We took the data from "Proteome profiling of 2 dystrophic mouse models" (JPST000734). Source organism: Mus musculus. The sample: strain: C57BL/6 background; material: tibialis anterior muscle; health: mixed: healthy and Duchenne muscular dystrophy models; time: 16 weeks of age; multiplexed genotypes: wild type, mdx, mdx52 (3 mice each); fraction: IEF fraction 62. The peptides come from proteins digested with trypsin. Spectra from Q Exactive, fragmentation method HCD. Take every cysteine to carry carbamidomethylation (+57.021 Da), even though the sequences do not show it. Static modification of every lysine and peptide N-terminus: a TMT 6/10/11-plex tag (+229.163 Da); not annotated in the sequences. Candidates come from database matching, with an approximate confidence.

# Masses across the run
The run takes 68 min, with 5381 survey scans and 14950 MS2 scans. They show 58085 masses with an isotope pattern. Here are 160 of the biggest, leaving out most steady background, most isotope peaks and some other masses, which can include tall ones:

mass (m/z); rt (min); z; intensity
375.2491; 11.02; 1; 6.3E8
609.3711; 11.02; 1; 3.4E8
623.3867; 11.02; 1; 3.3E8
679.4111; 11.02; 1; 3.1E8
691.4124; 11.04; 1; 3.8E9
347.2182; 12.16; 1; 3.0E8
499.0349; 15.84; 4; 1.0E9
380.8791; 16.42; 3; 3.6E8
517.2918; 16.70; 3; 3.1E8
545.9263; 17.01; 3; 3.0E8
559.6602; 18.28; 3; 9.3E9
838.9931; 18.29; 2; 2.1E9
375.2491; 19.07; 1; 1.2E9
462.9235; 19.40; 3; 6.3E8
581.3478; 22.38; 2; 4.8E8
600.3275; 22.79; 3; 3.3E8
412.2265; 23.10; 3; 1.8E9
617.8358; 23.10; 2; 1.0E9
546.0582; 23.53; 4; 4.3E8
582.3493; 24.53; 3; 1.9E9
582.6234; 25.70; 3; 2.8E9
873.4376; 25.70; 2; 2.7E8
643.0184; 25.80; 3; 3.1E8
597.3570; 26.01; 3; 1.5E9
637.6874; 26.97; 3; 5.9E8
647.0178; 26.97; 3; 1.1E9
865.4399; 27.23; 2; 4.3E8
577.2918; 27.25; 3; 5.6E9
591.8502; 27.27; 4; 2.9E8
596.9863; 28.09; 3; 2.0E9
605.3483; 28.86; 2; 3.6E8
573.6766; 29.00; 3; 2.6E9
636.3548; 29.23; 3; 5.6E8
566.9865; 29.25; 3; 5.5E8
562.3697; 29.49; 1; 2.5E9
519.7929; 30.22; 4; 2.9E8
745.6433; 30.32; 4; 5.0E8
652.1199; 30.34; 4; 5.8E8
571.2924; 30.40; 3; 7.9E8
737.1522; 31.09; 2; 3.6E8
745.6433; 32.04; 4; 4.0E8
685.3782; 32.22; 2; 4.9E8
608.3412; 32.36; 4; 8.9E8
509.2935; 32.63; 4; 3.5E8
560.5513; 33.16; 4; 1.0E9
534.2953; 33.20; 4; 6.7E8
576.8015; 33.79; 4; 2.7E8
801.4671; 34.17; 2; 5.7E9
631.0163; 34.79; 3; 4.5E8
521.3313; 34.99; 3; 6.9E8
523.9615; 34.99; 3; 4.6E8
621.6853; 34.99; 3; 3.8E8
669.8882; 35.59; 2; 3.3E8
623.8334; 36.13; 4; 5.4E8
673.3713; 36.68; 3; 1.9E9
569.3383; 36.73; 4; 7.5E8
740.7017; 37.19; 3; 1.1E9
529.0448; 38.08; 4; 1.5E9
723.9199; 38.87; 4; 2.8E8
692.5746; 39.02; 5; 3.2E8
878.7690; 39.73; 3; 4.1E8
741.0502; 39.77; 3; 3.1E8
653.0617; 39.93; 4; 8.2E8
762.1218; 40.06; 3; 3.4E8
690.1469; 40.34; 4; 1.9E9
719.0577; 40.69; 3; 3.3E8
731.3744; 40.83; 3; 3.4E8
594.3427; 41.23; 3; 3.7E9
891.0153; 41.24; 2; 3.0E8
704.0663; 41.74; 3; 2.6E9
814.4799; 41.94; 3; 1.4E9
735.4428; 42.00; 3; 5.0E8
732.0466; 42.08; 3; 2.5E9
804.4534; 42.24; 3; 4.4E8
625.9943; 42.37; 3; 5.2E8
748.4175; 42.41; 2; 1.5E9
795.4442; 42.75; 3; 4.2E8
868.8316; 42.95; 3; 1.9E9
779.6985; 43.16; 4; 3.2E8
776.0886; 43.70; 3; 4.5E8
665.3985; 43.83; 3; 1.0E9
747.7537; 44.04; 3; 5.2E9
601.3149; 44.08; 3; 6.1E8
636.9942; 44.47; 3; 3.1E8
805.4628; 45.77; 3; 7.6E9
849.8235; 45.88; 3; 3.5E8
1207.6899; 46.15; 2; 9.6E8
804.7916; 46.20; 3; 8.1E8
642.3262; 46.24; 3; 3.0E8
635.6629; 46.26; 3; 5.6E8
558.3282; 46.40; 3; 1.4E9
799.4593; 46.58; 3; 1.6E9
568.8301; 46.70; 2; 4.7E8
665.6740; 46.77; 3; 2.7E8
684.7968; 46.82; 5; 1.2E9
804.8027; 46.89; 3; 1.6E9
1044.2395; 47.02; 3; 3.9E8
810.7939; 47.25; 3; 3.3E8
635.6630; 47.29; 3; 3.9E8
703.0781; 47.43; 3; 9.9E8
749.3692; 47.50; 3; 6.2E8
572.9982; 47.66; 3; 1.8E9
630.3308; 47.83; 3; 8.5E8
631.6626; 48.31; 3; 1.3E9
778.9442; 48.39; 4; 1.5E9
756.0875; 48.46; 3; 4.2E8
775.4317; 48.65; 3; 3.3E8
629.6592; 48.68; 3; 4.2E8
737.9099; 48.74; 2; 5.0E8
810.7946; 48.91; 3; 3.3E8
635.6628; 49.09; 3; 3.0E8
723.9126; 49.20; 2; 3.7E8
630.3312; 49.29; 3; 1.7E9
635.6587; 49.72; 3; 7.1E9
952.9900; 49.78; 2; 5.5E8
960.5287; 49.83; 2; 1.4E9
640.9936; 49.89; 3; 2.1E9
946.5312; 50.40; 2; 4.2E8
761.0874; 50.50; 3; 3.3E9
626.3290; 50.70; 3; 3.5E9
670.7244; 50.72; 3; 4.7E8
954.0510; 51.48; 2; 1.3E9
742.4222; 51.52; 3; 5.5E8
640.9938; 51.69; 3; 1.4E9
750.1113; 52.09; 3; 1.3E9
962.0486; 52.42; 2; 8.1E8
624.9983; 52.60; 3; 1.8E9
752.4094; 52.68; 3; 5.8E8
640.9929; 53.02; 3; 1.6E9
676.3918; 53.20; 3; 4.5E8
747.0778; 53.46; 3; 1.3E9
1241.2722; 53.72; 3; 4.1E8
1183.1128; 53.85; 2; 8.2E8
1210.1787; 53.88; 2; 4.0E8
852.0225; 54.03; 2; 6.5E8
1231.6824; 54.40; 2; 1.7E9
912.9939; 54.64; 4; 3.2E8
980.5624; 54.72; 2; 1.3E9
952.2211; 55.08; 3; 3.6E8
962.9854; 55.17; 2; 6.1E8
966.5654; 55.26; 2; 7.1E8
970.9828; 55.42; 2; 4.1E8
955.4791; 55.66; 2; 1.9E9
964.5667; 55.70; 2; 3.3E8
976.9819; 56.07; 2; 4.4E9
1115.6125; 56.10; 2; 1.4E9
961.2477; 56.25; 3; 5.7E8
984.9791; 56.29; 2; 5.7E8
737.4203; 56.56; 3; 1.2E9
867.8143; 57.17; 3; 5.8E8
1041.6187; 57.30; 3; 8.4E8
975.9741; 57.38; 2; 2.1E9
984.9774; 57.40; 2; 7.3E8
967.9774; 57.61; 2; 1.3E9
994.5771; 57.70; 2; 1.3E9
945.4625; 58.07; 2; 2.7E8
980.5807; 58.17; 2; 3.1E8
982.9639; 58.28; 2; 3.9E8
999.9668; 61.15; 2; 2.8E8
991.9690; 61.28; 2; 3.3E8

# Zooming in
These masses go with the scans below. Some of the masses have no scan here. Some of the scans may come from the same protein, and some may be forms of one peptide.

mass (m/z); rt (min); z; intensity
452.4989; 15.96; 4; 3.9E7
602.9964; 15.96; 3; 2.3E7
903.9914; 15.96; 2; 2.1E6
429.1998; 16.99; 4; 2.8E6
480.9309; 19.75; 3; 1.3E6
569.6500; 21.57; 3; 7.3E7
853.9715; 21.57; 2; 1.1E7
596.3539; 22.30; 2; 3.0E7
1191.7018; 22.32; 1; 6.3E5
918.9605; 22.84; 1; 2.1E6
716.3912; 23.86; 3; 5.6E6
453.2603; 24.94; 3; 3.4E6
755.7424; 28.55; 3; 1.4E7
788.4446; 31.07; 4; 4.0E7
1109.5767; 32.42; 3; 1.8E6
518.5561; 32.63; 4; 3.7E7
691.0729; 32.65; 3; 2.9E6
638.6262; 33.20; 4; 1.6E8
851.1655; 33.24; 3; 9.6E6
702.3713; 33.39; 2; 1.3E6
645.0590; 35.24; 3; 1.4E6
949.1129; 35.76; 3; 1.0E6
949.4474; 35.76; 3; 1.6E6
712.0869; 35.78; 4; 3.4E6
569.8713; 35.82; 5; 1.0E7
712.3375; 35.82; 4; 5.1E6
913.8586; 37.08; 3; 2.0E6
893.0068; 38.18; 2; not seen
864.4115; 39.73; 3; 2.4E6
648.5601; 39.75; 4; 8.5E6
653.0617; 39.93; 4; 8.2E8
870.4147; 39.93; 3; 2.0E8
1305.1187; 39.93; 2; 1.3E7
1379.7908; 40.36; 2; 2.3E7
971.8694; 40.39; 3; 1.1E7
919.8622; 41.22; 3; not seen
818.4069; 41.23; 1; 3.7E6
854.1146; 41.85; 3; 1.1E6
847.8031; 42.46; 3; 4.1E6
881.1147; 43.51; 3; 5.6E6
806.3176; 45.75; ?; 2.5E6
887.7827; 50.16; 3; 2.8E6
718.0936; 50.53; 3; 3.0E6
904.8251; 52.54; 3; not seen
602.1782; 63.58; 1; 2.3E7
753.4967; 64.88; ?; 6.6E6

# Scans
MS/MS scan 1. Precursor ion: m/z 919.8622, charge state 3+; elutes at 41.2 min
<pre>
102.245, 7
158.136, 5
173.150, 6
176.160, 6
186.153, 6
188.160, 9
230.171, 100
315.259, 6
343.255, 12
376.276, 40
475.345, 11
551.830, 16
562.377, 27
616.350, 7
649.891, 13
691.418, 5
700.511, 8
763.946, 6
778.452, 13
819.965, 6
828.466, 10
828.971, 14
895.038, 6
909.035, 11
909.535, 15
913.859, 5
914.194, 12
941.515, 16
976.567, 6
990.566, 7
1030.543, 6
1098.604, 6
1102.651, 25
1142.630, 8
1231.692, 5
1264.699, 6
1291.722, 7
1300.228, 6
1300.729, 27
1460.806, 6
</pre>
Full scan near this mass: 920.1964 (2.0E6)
Call: LKGTEDEVEKYSESVK, near certain
Identified fragments:
ion	m/z
tag ion	230.171
a1	315.259
b1	343.255
y1	376.276
y2	475.345
b6++	551.830
y3	562.377
b7++	616.350
y7++	649.891
y4	691.418
b2	700.511
y9++	763.946
y5	778.452
y10++	828.466
y10++ isotope	828.971
b10++	909.035
b10++ isotope	909.535
parent-H2O+++	913.859
parent-NH3+++	914.194
y6	941.515
b11++	990.566
b13++	1098.604
b6	1102.651
b7	1231.692

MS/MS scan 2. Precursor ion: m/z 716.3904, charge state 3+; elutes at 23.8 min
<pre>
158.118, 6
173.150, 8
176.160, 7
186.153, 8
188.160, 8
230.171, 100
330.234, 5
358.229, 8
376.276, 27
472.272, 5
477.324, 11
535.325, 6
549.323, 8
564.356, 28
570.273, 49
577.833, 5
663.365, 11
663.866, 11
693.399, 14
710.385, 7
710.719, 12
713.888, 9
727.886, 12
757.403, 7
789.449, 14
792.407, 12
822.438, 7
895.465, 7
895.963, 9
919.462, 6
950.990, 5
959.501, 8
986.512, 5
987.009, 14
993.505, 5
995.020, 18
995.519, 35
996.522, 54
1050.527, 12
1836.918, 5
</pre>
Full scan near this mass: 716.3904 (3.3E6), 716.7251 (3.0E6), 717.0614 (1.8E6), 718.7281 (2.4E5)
Call: QD(-18.01)DLGKGGNEESTK, toss-up; alternatively QDD(-18.01)LGKGGNEESTK, toss-up
The peaks do not settle the modification site.
Identified fragments (best match):
ion	m/z
tag ion	230.171
a1	330.234
b1	358.229
y1	376.276
y2	477.324
b6++	549.323
y3	564.356
b3	570.273
b7++	577.833
b9++	663.365
b9++ isotope	663.866
y4	693.399
parent-H2O+++	710.385
parent-NH3+++	710.719
b10++	727.886
y11++	789.449
b11++	792.407
y5	822.438
y13++	895.465
y13++ isotope	895.963
y6-NH3	919.462
y7	993.505
y8	1050.527

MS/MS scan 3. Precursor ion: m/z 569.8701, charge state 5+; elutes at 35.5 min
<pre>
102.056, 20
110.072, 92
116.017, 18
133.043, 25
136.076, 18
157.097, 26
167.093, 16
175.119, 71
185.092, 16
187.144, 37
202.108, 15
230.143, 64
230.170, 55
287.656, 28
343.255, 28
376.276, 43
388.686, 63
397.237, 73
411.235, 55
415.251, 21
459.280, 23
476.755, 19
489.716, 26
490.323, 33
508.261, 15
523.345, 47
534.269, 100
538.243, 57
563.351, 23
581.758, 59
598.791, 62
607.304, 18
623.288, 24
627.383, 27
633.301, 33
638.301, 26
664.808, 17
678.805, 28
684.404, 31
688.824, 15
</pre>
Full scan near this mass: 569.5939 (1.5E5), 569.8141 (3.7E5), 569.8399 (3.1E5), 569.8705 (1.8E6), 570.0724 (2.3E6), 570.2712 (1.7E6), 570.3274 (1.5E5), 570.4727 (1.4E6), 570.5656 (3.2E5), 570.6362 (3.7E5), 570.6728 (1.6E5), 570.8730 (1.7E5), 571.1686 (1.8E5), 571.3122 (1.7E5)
Call: LFHGHMDECLTISPSDSDDQRR, near certain
Identified fragments:
ion	m/z
imm E	102.056
imm H	110.072
imm C(cam)	133.043
internal-SP-CO	157.097
y1	175.119
internal-SP	185.092
y3++	230.143
tag ion	230.170
y4++	287.656
b1	343.255
y6++	388.686
b5++	411.235
y3	459.280
b6++	476.755
y8++	489.716
b2	490.323
b7++	534.269
y9++	538.243
y10++	581.758
b8++	598.791
b3	627.383
y11++	638.301
b9++	678.805
b4	684.404
y12++	688.824

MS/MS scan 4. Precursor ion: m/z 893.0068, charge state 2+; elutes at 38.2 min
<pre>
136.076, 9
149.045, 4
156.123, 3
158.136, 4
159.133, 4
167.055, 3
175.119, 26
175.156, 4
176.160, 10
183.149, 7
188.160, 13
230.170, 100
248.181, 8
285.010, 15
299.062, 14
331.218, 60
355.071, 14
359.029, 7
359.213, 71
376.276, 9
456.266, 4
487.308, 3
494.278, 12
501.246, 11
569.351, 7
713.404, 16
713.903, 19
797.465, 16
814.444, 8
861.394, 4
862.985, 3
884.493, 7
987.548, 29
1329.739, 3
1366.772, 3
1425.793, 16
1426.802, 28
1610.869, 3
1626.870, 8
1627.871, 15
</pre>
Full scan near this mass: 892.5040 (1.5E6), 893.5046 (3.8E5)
Call: EPLIDKEYYR isolated at M+1, near certain
Identified fragments:
ion	m/z
imm Y	136.076
y1	175.119
tag ion	230.170
a1	331.218
b1	359.213
b2	456.266
internal-KE	487.308
y5++	494.278
y3	501.246
b3	569.351
y9++	713.404
y9++ isotope	713.903
b5	797.465
y5	987.548
y9	1425.793
y9 isotope	1426.802

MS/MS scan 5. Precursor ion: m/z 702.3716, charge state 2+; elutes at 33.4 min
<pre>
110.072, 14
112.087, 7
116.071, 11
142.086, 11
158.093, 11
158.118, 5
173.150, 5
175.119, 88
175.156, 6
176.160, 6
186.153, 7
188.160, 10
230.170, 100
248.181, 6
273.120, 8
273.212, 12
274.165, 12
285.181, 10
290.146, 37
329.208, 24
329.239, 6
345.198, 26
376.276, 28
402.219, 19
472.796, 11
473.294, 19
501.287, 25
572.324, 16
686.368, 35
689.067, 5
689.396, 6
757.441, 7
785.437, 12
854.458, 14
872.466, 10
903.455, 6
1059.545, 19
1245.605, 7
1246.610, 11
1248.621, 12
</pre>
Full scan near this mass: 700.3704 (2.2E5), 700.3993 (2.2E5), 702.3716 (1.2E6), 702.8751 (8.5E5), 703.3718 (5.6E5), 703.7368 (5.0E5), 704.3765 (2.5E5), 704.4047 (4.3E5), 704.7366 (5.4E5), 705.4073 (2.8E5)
Call: DGVANVSIEDR, near certain
Identified fragments:
ion	m/z
imm R-NH3	112.087
y1-NH3	158.093
y1	175.119
tag ion	230.170
y2-NH3	273.120
y2	290.146
b1	345.198
b2	402.219
a3	473.294
b3	501.287
b4	572.324
b5	686.368
a6	757.441
b6	785.437
b7-H2O	854.458
b7	872.466
y8	903.455
y10	1059.545

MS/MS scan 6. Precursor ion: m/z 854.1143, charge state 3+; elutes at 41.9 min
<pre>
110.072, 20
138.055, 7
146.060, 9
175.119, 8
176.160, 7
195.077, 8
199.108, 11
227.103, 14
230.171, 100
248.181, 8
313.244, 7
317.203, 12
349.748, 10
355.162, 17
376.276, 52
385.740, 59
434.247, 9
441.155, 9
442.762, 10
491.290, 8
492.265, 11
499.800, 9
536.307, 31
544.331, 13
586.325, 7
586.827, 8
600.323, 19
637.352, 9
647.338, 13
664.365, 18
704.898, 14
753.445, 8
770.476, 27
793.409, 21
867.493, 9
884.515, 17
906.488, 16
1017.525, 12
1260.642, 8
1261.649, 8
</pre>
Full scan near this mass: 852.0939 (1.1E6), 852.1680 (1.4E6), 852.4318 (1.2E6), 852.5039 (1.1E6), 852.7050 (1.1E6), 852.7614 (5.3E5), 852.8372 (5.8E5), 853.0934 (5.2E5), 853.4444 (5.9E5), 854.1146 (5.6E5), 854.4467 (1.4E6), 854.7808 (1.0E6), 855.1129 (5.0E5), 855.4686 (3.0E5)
Call: RVIGDNPW(+31.99)TPEQLEQCK, very likely
Identified fragments:
ion	m/z
internal-TP	199.108
internal-PE	227.103
tag ion	230.171
internal-PEQ	355.162
y1	376.276
b5++	385.740
b6-NH3++	434.247
b6++	442.762
b7++	491.290
y2	536.307
b8++	600.323
y3-NH3	647.338
y3	664.365
b5-NH3	753.445
b5	770.476
y4	793.409
b6-NH3	867.493
b6	884.515
y5	906.488
y6-NH3	1017.525
y8	1260.642
y8 isotope	1261.649

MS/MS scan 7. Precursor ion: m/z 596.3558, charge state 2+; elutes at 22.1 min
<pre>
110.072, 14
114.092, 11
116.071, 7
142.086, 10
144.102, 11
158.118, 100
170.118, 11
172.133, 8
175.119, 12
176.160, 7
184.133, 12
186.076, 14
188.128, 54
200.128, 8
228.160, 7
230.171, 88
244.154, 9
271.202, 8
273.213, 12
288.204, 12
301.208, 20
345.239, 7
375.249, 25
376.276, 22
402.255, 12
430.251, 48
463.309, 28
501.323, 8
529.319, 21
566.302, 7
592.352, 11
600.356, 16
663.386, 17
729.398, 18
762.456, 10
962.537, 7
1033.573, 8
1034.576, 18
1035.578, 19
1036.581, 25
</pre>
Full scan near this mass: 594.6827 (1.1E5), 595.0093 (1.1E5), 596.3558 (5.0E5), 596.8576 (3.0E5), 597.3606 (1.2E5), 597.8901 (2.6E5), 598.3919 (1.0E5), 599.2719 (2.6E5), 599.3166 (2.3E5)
Call: AEVAESK, near certain
Identified fragments:
ion	m/z
tag ion	230.171
a1	273.213
b1	301.208
y1	376.276
a2	402.255
b2	430.251
y2	463.309
a3	501.323
b3	529.319
y3	592.352
b4	600.356
y4	663.386
b5	729.398
y5	762.456

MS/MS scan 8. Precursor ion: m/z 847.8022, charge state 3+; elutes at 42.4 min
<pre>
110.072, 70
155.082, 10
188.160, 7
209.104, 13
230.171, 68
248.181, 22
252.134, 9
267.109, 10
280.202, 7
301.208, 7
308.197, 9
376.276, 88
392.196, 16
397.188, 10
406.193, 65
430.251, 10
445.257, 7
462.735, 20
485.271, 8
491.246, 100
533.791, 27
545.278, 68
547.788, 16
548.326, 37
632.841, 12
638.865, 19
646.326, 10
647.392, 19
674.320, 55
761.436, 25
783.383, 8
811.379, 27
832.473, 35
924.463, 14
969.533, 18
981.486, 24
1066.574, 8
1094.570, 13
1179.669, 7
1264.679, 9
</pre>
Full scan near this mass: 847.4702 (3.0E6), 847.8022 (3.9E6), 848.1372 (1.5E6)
Call: AEDEHLGILGPPIHANVGDK isolated at M+1, near certain
Identified fragments:
ion	m/z
imm H	110.072
internal-GP	155.082
internal-HA	209.104
tag ion	230.171
internal-GPP	252.134
internal-EH	267.109
b1	301.208
internal-PPI	308.197
y1	376.276
b5-H2O++	397.188
b5++	406.193
b2	430.251
internal-PPIH	445.257
b6++	462.735
y7++	485.271
b7++	491.246
b3	545.278
b8++	547.788
y3	548.326
b10++	632.841
y10++	638.865
a4	646.326
y4	647.392
b4	674.320
y5	761.436
a5	783.383
b5	811.379
y6	832.473
b6	924.463
y7	969.533
b7	981.486
a8	1066.574
b8	1094.570
y9	1179.669
b10	1264.679

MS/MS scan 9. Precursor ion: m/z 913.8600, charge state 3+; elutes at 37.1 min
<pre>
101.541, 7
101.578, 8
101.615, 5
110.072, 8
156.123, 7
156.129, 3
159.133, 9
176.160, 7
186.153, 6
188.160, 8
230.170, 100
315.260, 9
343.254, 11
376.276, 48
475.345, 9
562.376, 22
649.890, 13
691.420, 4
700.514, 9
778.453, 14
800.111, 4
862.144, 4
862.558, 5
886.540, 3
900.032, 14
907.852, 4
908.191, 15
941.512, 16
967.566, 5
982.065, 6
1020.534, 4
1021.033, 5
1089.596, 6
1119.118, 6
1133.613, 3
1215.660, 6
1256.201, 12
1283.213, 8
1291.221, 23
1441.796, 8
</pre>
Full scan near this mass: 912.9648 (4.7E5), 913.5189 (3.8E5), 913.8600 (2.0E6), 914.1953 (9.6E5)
Relative to scan 1, the neutral mass is about 18.01 Da lighter. The peaks in common include scan 1's b2, y1, y2, y3, y4, y5, y6 and y7++. Moved by the same mass, divided by the ion's charge: that scan's b10++ to 900.032, b13++ to 1089.596.
Call: LKGTED(-18.01)EVEKYSESVK, likely; alternatively LKGT(-18.01)EDEVEKYSESVK, long shot
The peaks do not settle the modification site.
Identified fragments (best match):
ion	m/z
tag ion	230.170
a1	315.260
b1	343.254
y1	376.276
y2	475.345
y3	562.376
y7++	649.890
y4	691.420
b2	700.514
y5	778.453
b10++	900.032
parent-H2O+++	907.852
parent-NH3+++	908.191
y6	941.512
y14++	1020.534
y14++ isotope	1021.033
b13++	1089.596
b9	1441.796

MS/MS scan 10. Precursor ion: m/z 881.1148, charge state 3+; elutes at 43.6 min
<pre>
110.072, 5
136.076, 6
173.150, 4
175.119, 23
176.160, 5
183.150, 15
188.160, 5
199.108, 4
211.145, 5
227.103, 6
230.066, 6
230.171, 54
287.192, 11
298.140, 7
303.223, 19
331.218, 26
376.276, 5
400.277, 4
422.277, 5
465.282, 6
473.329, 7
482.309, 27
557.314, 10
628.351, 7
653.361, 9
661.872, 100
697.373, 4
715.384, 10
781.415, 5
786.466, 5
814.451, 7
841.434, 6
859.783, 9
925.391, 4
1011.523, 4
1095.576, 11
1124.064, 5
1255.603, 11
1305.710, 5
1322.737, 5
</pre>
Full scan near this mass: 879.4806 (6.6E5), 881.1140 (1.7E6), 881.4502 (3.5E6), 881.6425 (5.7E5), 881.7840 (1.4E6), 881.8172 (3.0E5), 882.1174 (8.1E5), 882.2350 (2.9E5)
Call: TPEASVM(+15.99)NEDPISNLCRPPLR, very likely
Identified fragments:
ion	m/z
y1	175.119
internal-PI-CO	183.150
internal-PE-CO	199.108
internal-PI	211.145
internal-PE	227.103
tag ion	230.171
internal-PEA	298.140
a1	303.223
b1	331.218
a2	400.277
y4-NH3	465.282
y4	482.309
b3	557.314
b4	628.351
y11-NH3++	653.361
y11++	661.872
b5-H2O	697.373
b5	715.384
y6-NH3	781.415
b6	814.451
parent-CH4SO+++	859.783
y9-NH3	1095.576
b10-CH4SO	1255.603
y11-NH3	1305.710
y11	1322.737

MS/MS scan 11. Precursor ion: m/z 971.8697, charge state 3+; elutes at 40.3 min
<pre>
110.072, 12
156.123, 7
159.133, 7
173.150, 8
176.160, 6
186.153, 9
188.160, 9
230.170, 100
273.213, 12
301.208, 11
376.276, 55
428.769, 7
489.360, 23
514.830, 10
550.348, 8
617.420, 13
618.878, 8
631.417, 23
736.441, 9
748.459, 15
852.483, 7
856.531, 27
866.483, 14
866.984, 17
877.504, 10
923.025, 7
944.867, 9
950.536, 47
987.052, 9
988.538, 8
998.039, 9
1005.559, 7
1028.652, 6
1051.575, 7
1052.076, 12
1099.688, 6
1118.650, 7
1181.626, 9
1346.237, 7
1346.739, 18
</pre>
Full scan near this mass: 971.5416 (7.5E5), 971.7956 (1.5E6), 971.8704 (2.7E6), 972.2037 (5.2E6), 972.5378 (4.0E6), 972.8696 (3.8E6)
Call: AM(+15.99)KDEEKMELQEMQLK, toss-up; alternatively AMKDEEKM(+15.99)ELQEMQLK, toss-up
The peaks do not settle the modification site.
Identified fragments (best match):
ion	m/z
tag ion	230.170
a1	273.213
b1	301.208
y1	376.276
y2	489.360
y3	617.420
y4	748.459
b4-CH4SO	856.531
y5	877.504
parent-CH4SO+++	950.536
y6-NH3	988.538
y6	1005.559
y7	1118.650

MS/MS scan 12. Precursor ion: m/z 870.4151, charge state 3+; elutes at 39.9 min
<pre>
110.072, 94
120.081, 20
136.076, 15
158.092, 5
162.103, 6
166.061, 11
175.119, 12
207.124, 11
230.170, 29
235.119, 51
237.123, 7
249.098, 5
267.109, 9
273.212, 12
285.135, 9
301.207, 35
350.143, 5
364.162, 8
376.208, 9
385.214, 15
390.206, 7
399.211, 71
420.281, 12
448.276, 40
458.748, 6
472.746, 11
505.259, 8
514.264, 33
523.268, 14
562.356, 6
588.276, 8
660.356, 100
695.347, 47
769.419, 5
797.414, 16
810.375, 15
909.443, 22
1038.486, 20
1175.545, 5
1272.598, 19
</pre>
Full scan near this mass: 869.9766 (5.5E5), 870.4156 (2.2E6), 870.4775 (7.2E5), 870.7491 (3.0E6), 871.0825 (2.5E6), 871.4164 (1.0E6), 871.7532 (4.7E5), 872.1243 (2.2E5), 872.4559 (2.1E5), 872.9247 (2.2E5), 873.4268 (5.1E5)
Call: AFPDHFTYEPHEVDATQGYR, near certain
Identified fragments:
ion	m/z
imm H	110.072
imm F	120.081
imm Y	136.076
y1-NH3	158.092
y1	175.119
internal-PH-CO	207.124
tag ion	230.170
internal-PH	235.119
internal-HE-H2O	249.098
internal-HE	267.109
a1	273.212
internal-HF	285.135
b1	301.207
internal-PDH	350.143
internal-EPH	364.162
b5-H2O++	390.206
b5++	399.211
a2	420.281
b2	448.276
b6++	472.746
b7-H2O++	514.264
y4	523.268
y10++	588.276
b4	660.356
y6	695.347
a5	769.419
b5	797.414
y7	810.375
y8	909.443
y9	1038.486
y10	1175.545
y11	1272.598

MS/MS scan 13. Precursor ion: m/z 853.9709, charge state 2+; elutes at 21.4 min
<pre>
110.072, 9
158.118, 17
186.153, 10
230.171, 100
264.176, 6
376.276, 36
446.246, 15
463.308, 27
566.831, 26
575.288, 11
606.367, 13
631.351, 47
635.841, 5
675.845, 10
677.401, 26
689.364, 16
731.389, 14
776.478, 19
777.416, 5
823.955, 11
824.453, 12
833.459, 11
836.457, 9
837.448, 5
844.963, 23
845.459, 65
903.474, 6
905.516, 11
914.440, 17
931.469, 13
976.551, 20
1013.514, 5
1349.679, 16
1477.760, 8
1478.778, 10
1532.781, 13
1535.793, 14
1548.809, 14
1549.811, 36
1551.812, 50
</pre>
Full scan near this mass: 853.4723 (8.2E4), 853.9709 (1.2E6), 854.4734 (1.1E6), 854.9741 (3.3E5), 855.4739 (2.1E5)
Call: SEERAEVAE(+14.02)SK, very likely
Identified fragments:
ion	m/z
tag ion	230.171
y1	376.276
b2	446.246
y2	463.308
y8++	566.831
b3	575.288
y3	606.367
y9++	631.351
y4	677.401
b4	731.389
y5	776.478
parent-H2O++	844.963
parent-NH3++	845.459
a6	903.474
y6	905.516
b6-NH3	914.440
b6	931.469
y7	976.551
b7-NH3	1013.514

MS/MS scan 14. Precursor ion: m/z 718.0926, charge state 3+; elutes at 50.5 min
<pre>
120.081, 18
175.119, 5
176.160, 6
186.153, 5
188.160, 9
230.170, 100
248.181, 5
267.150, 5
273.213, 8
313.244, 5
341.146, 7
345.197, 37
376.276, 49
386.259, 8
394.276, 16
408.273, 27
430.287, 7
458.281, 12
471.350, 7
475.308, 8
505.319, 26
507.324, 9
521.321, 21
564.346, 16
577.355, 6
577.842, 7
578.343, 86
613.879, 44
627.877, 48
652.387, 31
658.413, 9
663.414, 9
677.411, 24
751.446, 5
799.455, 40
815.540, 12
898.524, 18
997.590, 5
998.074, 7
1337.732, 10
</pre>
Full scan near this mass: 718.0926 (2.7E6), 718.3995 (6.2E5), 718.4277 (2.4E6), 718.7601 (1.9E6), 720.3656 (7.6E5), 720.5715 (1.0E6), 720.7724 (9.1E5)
Call: DLKPENVVFFEK, near certain
Identified fragments:
ion	m/z
imm F	120.081
tag ion	230.170
internal-PEN	341.146
b1	345.197
y1	376.276
b3++	408.273
a2	430.287
b2	458.281
internal-LK	471.350
y2	505.319
b5++	521.321
b6++	578.343
b7++	627.877
y3	652.387
b8++	677.411
y4	799.455
b3	815.540
y5	898.524
y6	997.590
y9	1337.732

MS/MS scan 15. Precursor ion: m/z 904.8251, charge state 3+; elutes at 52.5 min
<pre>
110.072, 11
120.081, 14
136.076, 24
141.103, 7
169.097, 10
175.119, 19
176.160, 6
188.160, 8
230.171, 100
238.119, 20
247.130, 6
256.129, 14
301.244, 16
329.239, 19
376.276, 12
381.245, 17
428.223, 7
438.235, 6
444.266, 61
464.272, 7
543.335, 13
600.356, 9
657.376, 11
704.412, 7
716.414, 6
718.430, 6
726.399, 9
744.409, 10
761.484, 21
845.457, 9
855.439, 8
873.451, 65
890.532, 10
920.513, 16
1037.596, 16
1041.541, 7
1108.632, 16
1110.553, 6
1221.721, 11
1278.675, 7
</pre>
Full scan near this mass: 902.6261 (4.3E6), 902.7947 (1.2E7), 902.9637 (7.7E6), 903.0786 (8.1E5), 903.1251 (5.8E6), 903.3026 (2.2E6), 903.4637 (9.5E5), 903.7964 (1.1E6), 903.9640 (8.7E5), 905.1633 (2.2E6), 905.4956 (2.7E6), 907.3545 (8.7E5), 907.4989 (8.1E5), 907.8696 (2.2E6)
Call: VDVGGSEPASLSYLAFEGATKR, near certain
Identified fragments:
ion	m/z
imm F	120.081
imm Y	136.076
internal-PA-CO	141.103
internal-PA	169.097
y1	175.119
tag ion	230.171
internal-PAS-H2O	238.119
internal-PAS	256.129
a1	301.244
b1	329.239
y5++	381.245
b2	444.266
b3	543.335
b4	600.356
b5	657.376
a6	716.414
b6-H2O	726.399
b6	744.409
y5	761.484
a7	845.457
b7-H2O	855.439
b7	873.451
y6	890.532
y15++	920.513
y7	1037.596
b9	1041.541
y8	1108.632
y9	1221.721

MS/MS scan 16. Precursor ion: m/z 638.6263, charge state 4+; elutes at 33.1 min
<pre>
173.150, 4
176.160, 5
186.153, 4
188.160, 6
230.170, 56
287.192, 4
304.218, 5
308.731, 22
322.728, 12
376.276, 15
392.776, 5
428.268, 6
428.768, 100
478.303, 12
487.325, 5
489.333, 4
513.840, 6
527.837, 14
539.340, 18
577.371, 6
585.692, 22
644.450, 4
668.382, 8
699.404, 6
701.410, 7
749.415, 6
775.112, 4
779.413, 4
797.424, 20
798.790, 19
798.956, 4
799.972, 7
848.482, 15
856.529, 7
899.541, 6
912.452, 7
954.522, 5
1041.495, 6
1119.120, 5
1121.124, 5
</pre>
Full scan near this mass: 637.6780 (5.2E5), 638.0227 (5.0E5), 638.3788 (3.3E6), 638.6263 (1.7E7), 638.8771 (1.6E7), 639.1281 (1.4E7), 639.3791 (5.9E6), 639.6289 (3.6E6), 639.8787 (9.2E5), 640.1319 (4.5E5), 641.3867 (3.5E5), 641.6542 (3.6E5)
Call: GKPDVVVKEDEEYK, near certain
Identified fragments:
ion	m/z
tag ion	230.170
b1	287.192
b2++	322.728
y1	376.276
b4++	428.768
b5++	478.303
b6++	527.837
y2	539.340
b7++	577.371
b10+++	585.692
b2	644.450
y3	668.382
y8++	749.415
y4-H2O	779.413
y4	797.424
y9++	798.956
y10++	848.482
b4	856.529
y5	912.452
y12++	954.522
y6	1041.495

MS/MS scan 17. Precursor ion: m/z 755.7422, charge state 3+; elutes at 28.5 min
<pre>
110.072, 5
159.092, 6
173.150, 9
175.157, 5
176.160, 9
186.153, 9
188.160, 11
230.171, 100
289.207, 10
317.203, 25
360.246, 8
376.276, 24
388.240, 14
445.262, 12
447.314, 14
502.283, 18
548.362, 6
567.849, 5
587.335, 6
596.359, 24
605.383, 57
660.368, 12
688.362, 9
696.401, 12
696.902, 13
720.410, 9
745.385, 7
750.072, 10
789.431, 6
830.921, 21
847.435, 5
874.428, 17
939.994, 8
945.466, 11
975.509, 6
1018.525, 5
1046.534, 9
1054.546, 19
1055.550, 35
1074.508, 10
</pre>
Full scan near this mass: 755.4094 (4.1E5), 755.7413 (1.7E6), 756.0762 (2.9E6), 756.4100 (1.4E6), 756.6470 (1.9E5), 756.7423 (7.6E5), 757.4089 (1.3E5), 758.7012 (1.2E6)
Call: SAGGWGEAEGGKDGTAK, near certain
Identified fragments:
ion	m/z
imm W	159.092
tag ion	230.171
a1	289.207
b1	317.203
a2	360.246
y1	376.276
b2	388.240
b3	445.262
y2	447.314
b4	502.283
y3	548.362
y7++	567.849
internal-GGKD	587.335
y8++	596.359
y4	605.383
a5	660.368
b5	688.362
y10++	696.401
y10++ isotope	696.902
y5	720.410
b6	745.385
parent-NH3+++	750.072
y12++	789.431
b13++	830.921
b7	874.428
b8	945.466
b9	1074.508

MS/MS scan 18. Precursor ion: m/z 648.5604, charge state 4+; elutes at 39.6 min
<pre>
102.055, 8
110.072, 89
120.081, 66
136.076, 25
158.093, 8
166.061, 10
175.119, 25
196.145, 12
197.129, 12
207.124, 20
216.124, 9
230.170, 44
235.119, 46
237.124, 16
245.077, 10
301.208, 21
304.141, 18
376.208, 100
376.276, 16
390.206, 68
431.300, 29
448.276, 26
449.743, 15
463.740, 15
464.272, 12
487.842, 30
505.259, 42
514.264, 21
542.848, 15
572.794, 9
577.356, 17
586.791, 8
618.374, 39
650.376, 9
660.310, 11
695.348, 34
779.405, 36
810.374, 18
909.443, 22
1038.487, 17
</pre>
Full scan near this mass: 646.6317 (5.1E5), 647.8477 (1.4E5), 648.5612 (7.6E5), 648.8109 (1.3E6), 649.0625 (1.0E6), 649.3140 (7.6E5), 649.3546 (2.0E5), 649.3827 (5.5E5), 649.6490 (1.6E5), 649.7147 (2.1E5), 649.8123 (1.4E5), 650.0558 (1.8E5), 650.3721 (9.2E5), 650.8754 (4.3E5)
Relative to scan 12, the neutral mass is about 18.01 Da lighter. Shared peaks include scan 12's b1, b2, y1, y6, y7, y8 and y9. Shifted by that mass, divided by the ion's charge: scan 12's b5 to 779.405, b5++ to 390.206, b6++ to 463.740.
Call: AFPD(-18.01)HFTYEPHEVDATQGYR, very likely
Identified fragments:
ion	m/z
imm E	102.055
imm H	110.072
imm F	120.081
imm Y	136.076
y1-NH3	158.093
y1	175.119
internal-PH-CO	207.124
tag ion	230.170
internal-PH	235.119
b1	301.208
b5++	390.206
b2	448.276
b6++	463.740
b7-H2O++	505.259
b7++	514.264
b8-H2O++	586.791
b9++	660.310
y6	695.348
b5	779.405
y7	810.374
y8	909.443
y9	1038.487

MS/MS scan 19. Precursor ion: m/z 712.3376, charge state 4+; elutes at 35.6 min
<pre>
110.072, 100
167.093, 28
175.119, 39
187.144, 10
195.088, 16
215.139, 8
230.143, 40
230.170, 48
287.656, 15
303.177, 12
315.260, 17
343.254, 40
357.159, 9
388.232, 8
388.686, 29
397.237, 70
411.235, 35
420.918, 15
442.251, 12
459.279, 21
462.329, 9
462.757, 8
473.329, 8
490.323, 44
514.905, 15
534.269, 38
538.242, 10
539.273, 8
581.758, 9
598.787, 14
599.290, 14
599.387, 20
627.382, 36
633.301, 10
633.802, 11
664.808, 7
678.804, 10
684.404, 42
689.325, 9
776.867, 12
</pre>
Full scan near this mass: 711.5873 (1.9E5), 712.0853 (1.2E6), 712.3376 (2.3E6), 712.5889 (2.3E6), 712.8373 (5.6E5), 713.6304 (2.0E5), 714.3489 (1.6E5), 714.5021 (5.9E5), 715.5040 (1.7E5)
Call: LFHGHMDECLTISPSDSDDQRR isolated at M+1, near certain
Identified fragments:
ion	m/z
imm H	110.072
internal-HG-CO	167.093
y1	175.119
internal-LT-CO	187.144
internal-HG	195.088
internal-LT	215.139
y3++	230.143
tag ion	230.170
y4++	287.656
a1	315.260
b1	343.254
y6++	388.686
b5++	411.235
y3-NH3	442.251
y3	459.279
a2	462.329
b2	490.323
b7++	534.269
y9++	538.242
y10++	581.758
b8++	598.787
b8++ isotope	599.290
a3	599.387
b3	627.382
b9++	678.804
b4	684.404
b11-H2O++	776.867

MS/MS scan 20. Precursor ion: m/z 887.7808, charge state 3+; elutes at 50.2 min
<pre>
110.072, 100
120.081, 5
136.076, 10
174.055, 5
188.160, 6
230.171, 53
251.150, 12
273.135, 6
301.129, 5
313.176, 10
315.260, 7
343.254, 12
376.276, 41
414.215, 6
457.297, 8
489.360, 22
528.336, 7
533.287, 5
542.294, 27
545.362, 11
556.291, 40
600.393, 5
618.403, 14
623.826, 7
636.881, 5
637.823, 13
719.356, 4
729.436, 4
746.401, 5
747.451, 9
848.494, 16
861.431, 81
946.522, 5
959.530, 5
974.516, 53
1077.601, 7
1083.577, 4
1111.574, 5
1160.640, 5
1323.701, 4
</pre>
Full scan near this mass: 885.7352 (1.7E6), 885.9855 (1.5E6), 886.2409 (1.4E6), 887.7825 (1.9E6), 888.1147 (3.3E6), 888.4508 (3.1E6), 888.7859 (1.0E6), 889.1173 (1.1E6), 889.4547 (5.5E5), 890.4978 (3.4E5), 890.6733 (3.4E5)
Call: INAW(+31.99)DLHYYM(+15.99)TQTEELK, very likely
Identified fragments:
ion	m/z
imm H	110.072
imm Y	136.076
tag ion	230.171
internal-LH	251.150
internal-HY-CO	273.135
internal-HY	301.129
a1	315.260
b1	343.254
y1	376.276
internal-LHY	414.215
b2	457.297
y2	489.360
b3	528.336
b7++	556.291
y3-H2O	600.393
y3	618.403
b8++	637.823
b9++	719.356
y4-H2O	729.436
b4	746.401
y4	747.451
y5	848.494
b5	861.431
a6	946.522
y6-NH3	959.530
b6	974.516
y7	1077.601
a7	1083.577
b7	1111.574
y8-CH4SO	1160.640
y9-CH4SO	1323.701

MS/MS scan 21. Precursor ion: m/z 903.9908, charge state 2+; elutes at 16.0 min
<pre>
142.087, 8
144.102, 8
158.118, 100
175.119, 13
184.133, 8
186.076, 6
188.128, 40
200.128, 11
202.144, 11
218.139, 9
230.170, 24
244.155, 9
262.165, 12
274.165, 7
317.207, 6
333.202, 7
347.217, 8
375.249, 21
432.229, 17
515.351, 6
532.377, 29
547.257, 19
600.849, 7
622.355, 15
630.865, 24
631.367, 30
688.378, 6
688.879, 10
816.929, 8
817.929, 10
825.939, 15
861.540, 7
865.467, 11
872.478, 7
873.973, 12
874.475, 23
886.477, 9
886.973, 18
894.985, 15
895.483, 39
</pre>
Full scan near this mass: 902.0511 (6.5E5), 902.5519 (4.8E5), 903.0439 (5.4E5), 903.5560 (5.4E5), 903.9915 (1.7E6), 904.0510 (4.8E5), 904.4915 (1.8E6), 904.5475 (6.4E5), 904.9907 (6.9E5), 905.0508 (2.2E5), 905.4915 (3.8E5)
Call: SDDNRESLEKR, near certain
Identified fragments:
ion	m/z
y1	175.119
tag ion	230.170
b2	432.229
y2-NH3	515.351
y2	532.377
b3	547.257
y8-NH3++	622.355
y8++	630.865
y8++ isotope	631.367
y9++	688.378
y9++ isotope	688.879
b10++	816.929
y5	861.540
parent-H2O++	894.985
parent-NH3++	895.483

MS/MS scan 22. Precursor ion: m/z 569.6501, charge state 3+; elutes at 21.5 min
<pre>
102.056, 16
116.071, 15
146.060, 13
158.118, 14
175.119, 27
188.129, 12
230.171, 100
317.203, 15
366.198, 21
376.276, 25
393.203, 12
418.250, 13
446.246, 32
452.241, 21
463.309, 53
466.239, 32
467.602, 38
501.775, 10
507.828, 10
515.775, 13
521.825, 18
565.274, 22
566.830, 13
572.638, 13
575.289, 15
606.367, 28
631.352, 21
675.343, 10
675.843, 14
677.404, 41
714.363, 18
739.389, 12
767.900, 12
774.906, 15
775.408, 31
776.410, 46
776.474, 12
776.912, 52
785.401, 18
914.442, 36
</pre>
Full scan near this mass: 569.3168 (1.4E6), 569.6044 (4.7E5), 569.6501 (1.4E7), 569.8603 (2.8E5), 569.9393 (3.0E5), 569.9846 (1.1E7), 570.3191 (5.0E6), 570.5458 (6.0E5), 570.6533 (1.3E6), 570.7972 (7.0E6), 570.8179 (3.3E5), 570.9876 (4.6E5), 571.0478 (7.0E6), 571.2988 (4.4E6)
Same neutral mass as scan 13, in a different charge state and at about the same time. Recurring here: scan 13's b3, y1, y2, y3, y4, y5, y8++ and y9++.
Call: SEERAEVAE(+14.02)SK, very likely
Identified fragments:
ion	m/z
imm E	102.056
tag ion	230.171
b1	317.203
b4++	366.198
y1	376.276
b5-NH3++	393.203
a2	418.250
b2	446.246
y2	463.309
b6++	466.239
b7++	515.775
y8++	566.830
b3	575.289
y3	606.367
y9++	631.352
y4	677.404
b4-NH3	714.363
y5	776.474
b5-NH3	785.401
b6-NH3	914.442

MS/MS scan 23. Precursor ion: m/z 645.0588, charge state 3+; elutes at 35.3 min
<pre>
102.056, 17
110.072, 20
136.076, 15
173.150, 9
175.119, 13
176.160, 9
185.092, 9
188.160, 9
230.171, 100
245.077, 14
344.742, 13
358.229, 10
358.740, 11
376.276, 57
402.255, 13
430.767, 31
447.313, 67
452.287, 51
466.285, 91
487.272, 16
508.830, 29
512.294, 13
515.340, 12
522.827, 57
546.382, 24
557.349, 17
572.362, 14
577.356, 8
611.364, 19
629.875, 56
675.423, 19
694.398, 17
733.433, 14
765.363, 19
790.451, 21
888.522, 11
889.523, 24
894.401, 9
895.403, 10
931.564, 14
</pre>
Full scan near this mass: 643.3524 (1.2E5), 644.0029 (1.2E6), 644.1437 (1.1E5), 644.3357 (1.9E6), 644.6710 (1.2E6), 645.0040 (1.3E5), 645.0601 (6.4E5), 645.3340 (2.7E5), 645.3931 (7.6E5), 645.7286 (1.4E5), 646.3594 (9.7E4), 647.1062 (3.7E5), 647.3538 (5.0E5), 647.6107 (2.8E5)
Call: KESGALVDEVAK, near certain
Identified fragments:
ion	m/z
imm E	102.056
tag ion	230.171
internal-DE	245.077
b2++	358.740
y1	376.276
b3++	402.255
b4++	430.767
y2	447.313
b5++	466.285
b6++	522.827
y3	546.382
b7++	572.362
b8++	629.875
y4	675.423
b9++	694.398
y5	790.451
y6	889.523
b5	931.564

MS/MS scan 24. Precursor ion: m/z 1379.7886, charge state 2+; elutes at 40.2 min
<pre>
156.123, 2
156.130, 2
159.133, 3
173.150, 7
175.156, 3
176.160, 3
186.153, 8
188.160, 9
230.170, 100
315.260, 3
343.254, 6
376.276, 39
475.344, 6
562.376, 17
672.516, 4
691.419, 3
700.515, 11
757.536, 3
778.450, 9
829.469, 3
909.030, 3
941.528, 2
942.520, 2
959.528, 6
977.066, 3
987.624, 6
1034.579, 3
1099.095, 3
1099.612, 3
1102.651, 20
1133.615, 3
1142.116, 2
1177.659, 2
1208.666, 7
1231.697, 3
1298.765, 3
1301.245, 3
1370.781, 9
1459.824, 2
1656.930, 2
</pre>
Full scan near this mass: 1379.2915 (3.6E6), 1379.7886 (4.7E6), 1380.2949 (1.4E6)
Call: LKGTEDEVEKYSESVK isolated at M+1, near certain
Identified fragments:
ion	m/z
tag ion	230.170
a1	315.260
b1	343.254
y1	376.276
y2	475.344
y3	562.376
a2	672.516
y4	691.419
b2	700.515
b3	757.536
y5	778.450
b10++	909.030
b5	987.624
b6	1102.651
b14-NH3++	1133.615
b14++	1142.116
b7	1231.697
y7	1298.765
parent-NH3++	1370.781

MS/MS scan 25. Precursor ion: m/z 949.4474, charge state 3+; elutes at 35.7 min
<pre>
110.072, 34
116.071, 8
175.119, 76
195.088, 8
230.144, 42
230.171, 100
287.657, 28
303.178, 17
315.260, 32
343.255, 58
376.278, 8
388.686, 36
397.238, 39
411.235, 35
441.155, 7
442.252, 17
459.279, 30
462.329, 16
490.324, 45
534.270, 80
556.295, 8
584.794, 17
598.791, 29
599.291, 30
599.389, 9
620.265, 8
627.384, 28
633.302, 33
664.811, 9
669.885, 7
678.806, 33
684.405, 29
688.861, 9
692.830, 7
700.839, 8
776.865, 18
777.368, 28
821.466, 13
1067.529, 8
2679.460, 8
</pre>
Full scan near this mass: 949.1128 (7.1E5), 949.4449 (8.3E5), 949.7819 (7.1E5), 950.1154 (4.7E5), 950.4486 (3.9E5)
Call: LFHGHMDECLTISPSDSDDQRR isolated at M+1, near certain
Identified fragments:
ion	m/z
imm H	110.072
y1	175.119
internal-HG	195.088
y3++	230.144
tag ion	230.171
y4++	287.657
a1	315.260
b1	343.255
y6++	388.686
b5++	411.235
internal-GHMD	441.155
y3-NH3	442.252
y3	459.279
a2	462.329
b2	490.324
b7++	534.270
y4-H2O	556.295
b8++	598.791
b8++ isotope	599.291
a3	599.389
b3	627.384
b9++	678.806
b4	684.405
b11-H2O++	776.865
b11-H2O++ isotope	777.368
b5	821.466
b7	1067.529

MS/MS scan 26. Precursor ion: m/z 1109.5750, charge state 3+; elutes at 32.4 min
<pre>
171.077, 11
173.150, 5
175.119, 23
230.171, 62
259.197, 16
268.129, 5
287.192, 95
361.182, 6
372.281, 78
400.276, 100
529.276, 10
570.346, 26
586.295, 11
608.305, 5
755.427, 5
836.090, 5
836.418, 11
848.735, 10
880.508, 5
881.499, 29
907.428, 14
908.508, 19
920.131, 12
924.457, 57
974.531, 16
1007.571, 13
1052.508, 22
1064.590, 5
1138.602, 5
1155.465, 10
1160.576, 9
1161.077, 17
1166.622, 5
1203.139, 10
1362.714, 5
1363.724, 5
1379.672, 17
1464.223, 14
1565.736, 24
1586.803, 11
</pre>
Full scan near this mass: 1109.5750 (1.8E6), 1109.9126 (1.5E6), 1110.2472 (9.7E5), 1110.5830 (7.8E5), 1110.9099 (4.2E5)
Call: GLP(+15.99)GPP(+15.99)GAVGPAGKDGEAGAQGAP(+15.99)GPAGPAGER, long shot
Identified fragments:
ion	m/z
internal-P(+15.99)G	171.077
y1	175.119
tag ion	230.171
a1	259.197
internal-P(+15.99)GP	268.129
b1	287.192
y3	361.182
a2	372.281
b2	400.276
y5	529.276
b4	570.346
y6	586.295
internal-PAGKDG	755.427
a8	880.508
b15++	881.499
y10-NH3	907.428
b8	908.508
y10	924.457
b17++	974.531
b9	1007.571
y12	1052.508
b10	1064.590
y24++	1160.576
y24++ isotope	1161.077
b22++	1166.622
b27-NH3++	1362.714
y16	1379.672
y31++	1464.223
y18	1565.736

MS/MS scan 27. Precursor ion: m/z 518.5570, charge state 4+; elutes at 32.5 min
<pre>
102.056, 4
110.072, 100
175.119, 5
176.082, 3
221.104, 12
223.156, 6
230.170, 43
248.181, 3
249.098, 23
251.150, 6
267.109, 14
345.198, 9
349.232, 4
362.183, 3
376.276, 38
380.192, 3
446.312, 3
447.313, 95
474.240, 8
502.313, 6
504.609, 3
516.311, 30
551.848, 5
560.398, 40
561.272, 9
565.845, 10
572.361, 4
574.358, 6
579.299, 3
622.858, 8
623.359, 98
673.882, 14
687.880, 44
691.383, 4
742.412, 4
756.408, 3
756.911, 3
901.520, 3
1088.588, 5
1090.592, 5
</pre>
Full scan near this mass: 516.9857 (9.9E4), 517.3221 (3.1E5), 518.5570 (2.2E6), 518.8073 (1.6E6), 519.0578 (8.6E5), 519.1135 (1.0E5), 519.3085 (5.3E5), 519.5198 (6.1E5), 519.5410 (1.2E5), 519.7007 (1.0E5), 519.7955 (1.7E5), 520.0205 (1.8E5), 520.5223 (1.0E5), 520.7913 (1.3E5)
Call: DESLKVDEHLAK, near certain
Identified fragments:
ion	m/z
imm E	102.056
imm H	110.072
internal-HL-CO	223.156
tag ion	230.170
internal-EH-H2O	249.098
internal-HL	251.150
internal-EH	267.109
b1	345.198
y4++	349.232
internal-EHL-H2O	362.183
y1	376.276
internal-EHL	380.192
y2	447.313
b2	474.240
b9+++	504.609
b5++	516.311
y3	560.398
b3	561.272
b6++	565.845
internal-KVD	572.361
b7++	623.359
b8++	687.880
b9++	756.408
b9++ isotope	756.911

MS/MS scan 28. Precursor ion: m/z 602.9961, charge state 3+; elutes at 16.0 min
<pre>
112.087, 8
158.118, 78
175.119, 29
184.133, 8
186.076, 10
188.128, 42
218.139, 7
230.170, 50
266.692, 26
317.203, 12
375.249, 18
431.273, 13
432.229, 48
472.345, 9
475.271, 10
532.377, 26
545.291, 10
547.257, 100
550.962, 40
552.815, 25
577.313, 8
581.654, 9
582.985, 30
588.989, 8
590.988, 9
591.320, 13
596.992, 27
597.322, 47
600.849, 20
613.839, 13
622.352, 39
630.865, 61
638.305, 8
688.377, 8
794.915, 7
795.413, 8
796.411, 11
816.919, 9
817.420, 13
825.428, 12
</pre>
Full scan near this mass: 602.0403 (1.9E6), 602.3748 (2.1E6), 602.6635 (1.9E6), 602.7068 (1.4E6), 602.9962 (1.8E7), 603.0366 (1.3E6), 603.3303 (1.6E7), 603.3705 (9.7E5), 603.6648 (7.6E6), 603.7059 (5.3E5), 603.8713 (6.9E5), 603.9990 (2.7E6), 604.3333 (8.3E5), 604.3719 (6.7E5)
The same neutral mass as scan 21, at another charge and at about the same time. Shared peaks include that scan's b2, b3, y1, y2, y8++ and y9++.
Call: SDDNRESLEKR, near certain
Identified fragments:
ion	m/z
imm R-NH3	112.087
y1	175.119
tag ion	230.170
y2++	266.692
b1	317.203
y5++	431.273
b2	432.229
y2	532.377
b3	547.257
parent-H2O+++	596.992
parent-NH3+++	597.322
y8-NH3++	622.352
y8++	630.865
b9++	638.305
y9++	688.377

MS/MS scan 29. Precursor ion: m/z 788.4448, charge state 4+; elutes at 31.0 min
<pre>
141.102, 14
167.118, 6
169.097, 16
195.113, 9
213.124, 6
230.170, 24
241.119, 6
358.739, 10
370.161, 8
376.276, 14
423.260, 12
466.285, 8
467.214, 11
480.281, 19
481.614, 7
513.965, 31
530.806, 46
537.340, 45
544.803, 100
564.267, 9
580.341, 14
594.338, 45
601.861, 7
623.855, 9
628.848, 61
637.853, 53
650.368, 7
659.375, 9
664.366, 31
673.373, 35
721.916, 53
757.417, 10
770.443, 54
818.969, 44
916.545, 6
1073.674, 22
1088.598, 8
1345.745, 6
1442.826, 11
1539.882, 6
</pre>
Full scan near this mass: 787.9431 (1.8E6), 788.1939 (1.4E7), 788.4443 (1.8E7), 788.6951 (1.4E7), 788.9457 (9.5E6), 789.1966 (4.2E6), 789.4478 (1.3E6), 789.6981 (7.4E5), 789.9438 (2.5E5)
Call: KEEAGGAGLEEFWGELEVQRVK isolated at M+2, toss-up
Identified fragments:
ion	m/z
tag ion	230.170
b2++	358.739
y1	376.276
b3++	423.260
y14+++	664.366
b4	916.545

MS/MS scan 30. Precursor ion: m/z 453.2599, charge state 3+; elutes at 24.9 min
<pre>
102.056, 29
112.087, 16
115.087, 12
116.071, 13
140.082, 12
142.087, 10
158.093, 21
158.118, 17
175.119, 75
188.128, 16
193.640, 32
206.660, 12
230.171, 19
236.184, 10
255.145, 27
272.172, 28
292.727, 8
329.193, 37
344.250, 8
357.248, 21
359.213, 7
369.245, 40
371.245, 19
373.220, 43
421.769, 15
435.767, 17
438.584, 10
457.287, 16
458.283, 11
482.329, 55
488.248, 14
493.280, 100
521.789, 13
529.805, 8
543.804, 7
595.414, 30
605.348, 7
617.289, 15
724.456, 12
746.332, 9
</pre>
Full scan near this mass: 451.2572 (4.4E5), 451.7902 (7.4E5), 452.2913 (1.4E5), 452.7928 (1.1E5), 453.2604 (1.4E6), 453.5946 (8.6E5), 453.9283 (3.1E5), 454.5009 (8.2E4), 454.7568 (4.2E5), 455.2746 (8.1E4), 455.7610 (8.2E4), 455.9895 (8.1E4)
Call: RDELELTPR, toss-up
Identified fragments:
ion	m/z
imm E	102.056
imm R-NH3	112.087
y1-NH3	158.093
y1	175.119
b1++	193.640
tag ion	230.171
y2-NH3	255.145
y2	272.172
y3	373.220
b6++	493.280
b7++	543.804

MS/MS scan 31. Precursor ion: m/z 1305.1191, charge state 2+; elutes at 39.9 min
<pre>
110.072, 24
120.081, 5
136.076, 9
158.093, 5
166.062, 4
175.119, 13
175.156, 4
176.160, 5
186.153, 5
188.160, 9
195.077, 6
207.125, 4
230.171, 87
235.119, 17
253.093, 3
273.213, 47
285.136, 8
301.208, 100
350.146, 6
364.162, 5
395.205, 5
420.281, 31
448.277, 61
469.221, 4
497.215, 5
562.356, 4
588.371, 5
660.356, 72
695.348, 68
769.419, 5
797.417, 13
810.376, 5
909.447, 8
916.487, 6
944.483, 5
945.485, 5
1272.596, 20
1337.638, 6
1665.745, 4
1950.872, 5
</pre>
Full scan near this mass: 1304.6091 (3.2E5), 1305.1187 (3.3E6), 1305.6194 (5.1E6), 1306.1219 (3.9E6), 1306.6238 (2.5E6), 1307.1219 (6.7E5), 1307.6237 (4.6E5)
Same neutral mass as scan 12, in a different charge state and at about the same time. The peaks in common include that scan's b2, b4, b5, y1, y6, y7, y8 and y11.
Call: AFPDHFTYEPHEVDATQGYR, near certain
Identified fragments:
ion	m/z
imm H	110.072
imm F	120.081
imm Y	136.076
y1-NH3	158.093
y1	175.119
internal-PH-CO	207.125
tag ion	230.171
internal-PH	235.119
internal-DH	253.093
a1	273.213
internal-HF	285.136
b1	301.208
internal-PDH	350.146
internal-EPH	364.162
y3	395.205
a2	420.281
b2	448.277
internal-FPDH	497.215
b4	660.356
y6	695.348
a5	769.419
b5	797.417
y7	810.376
y8	909.447
a6	916.487
b6	944.483
b6 isotope	945.485
y11	1272.596
b9	1337.638
y14	1665.745

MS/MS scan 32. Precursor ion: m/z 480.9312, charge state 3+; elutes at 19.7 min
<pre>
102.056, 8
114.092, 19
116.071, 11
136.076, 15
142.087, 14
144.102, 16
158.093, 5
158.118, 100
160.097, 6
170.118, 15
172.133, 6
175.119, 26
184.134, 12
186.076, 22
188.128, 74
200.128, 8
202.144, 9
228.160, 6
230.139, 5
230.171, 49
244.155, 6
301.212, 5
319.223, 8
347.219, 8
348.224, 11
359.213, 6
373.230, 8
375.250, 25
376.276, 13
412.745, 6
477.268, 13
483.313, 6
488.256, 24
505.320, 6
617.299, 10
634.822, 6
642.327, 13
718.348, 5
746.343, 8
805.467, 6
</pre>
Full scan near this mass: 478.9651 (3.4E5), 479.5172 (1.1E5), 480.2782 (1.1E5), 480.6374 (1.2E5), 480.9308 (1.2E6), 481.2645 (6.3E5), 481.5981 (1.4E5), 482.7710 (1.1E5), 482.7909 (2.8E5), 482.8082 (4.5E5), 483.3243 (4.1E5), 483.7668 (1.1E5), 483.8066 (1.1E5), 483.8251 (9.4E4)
Call: E(+14.02)DEEYKR, likely; alternatively ED(+14.02)EEYKR, long shot
The peaks do not settle the modification site.
Identified fragments (best match):
ion	m/z
imm E	102.056
imm Y	136.076
y1-NH3	158.093
y1	175.119
tag ion	230.171
y3++	348.224
b1	373.230
y4++	412.745
y5++	477.268
b2	488.256
b3	617.299
a4	718.348
b4	746.343

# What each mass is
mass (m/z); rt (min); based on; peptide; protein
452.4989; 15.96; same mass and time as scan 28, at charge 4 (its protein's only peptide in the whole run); SDDNRESLEKR; Cmpk1 (rests on one peptide)
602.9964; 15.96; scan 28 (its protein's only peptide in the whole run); SDDNRESLEKR; Cmpk1 (rests on one peptide)
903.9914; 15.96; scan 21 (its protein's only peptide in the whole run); SDDNRESLEKR; Cmpk1 (rests on one peptide)
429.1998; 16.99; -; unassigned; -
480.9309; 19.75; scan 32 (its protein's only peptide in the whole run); E(+14.02)DEEYKR (site uncertain); Acat1 (rests on one peptide)
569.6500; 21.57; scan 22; SEERAEVAE(+14.02)SK; Tpm2
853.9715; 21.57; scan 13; SEERAEVAE(+14.02)SK; Tpm2
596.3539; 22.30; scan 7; AEVAESK; Tpm2
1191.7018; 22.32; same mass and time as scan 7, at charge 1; AEVAESK; Tpm2
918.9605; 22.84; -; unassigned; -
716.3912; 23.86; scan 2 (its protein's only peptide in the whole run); QD(-18.01)DLGKGGNEESTK (site uncertain); Sod1 (rests on one peptide)
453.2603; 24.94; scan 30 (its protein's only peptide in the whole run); RDELELTPR (only a guess); Ripor2, if the peptide is right (rests on one peptide)
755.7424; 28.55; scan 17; SAGGWGEAEGGKDGTAK; Ryr1
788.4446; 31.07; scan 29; KEEAGGAGLEEFWGELEVQRVK isolated at M+2 (uncertain); Ryr1, if the peptide is right
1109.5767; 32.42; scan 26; GLP(+15.99)GPP(+15.99)GAVGPAGKDGEAGAQGAP(+15.99)GPAGPAGER (only a guess); Col1a1, if the peptide is right
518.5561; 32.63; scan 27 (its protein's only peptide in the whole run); DESLKVDEHLAK; Anxa3 (rests on one peptide)
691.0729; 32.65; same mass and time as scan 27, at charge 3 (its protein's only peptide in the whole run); DESLKVDEHLAK; Anxa3 (rests on one peptide)
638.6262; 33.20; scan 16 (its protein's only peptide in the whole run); GKPDVVVKEDEEYK; Acat1 (rests on one peptide)
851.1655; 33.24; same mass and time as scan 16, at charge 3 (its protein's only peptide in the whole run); GKPDVVVKEDEEYK; Acat1 (rests on one peptide)
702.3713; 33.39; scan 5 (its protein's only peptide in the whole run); DGVANVSIEDR; Sod1 (rests on one peptide)
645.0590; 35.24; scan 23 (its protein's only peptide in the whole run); KESGALVDEVAK; Metap2 (rests on one peptide)
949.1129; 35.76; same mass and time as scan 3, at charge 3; LFHGHMDECLTISPSDSDDQRR; Ryr1
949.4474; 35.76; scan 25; LFHGHMDECLTISPSDSDDQRR isolated at M+1; Ryr1
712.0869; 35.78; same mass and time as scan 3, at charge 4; LFHGHMDECLTISPSDSDDQRR; Ryr1
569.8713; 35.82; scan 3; LFHGHMDECLTISPSDSDDQRR; Ryr1
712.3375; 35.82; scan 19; LFHGHMDECLTISPSDSDDQRR isolated at M+1; Ryr1
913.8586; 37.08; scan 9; LKGTED(-18.01)EVEKYSESVK (uncertain); Tpm2, if the peptide is right
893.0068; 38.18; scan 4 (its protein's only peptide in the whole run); EPLIDKEYYR isolated at M+1; Mrps7 (rests on one peptide)
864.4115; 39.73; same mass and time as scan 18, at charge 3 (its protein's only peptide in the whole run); AFPD(-18.01)HFTYEPHEVDATQGYR; Gys1 (rests on one peptide)
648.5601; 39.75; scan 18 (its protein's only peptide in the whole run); AFPD(-18.01)HFTYEPHEVDATQGYR; Gys1 (rests on one peptide)
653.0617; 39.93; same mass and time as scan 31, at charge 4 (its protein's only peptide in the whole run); AFPDHFTYEPHEVDATQGYR; Gys1 (rests on one peptide)
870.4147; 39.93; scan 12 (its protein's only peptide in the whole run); AFPDHFTYEPHEVDATQGYR; Gys1 (rests on one peptide)
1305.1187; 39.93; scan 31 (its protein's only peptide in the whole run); AFPDHFTYEPHEVDATQGYR; Gys1 (rests on one peptide)
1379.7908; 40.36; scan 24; LKGTEDEVEKYSESVK isolated at M+1; Tpm2
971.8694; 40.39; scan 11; AM(+15.99)KDEEKMELQEMQLK (site uncertain); Tpm2
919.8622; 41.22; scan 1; LKGTEDEVEKYSESVK; Tpm2
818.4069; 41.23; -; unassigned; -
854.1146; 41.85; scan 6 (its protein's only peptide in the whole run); RVIGDNPW(+31.99)TPEQLEQCK; Ecpas (rests on one peptide)
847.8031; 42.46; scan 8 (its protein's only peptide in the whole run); AEDEHLGILGPPIHANVGDK isolated at M+1; Cp (rests on one peptide)
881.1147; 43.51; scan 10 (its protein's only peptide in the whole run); TPEASVM(+15.99)NEDPISNLCRPPLR; Tor1aip1 (rests on one peptide)
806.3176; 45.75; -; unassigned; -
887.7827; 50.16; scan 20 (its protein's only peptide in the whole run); INAW(+31.99)DLHYYM(+15.99)TQTEELK; Nln (rests on one peptide)
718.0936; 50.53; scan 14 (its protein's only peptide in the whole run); DLKPENVVFFEK; Snrk (rests on one peptide)
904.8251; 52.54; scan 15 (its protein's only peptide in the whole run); VDVGGSEPASLSYLAFEGATKR; Exosc3 (rests on one peptide)
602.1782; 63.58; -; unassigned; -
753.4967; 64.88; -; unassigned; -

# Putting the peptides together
- Scans 1, 7, 11, 13, 22 and 24: 4 peptides of Tropomyosin beta chain (Tpm2, P58774). These scans cover residues 50-65, 134-149 and 179-189 of its 284 residues. Scan 9 may belong here too.
- Scans 2 and 5: 2 peptides of Superoxide dismutase [Cu-Zn] (Sod1, P08228). These scans cover residues 93-103 and 124-137 of its 154 residues.
- Scans 3, 17, 19 and 25: 2 peptides of Ryanodine receptor 1 (Ryr1, E9PZQ0). These scans cover residues 223-244 and 1339-1355 of its 5035 residues. Scan 29 may belong here too.
- Scans 16 and 32: 2 peptides of Acetyl-CoA acetyltransferase, mitochondrial (Acat1, Q8QZT1). These scans cover residues 241-255 of its 424 residues.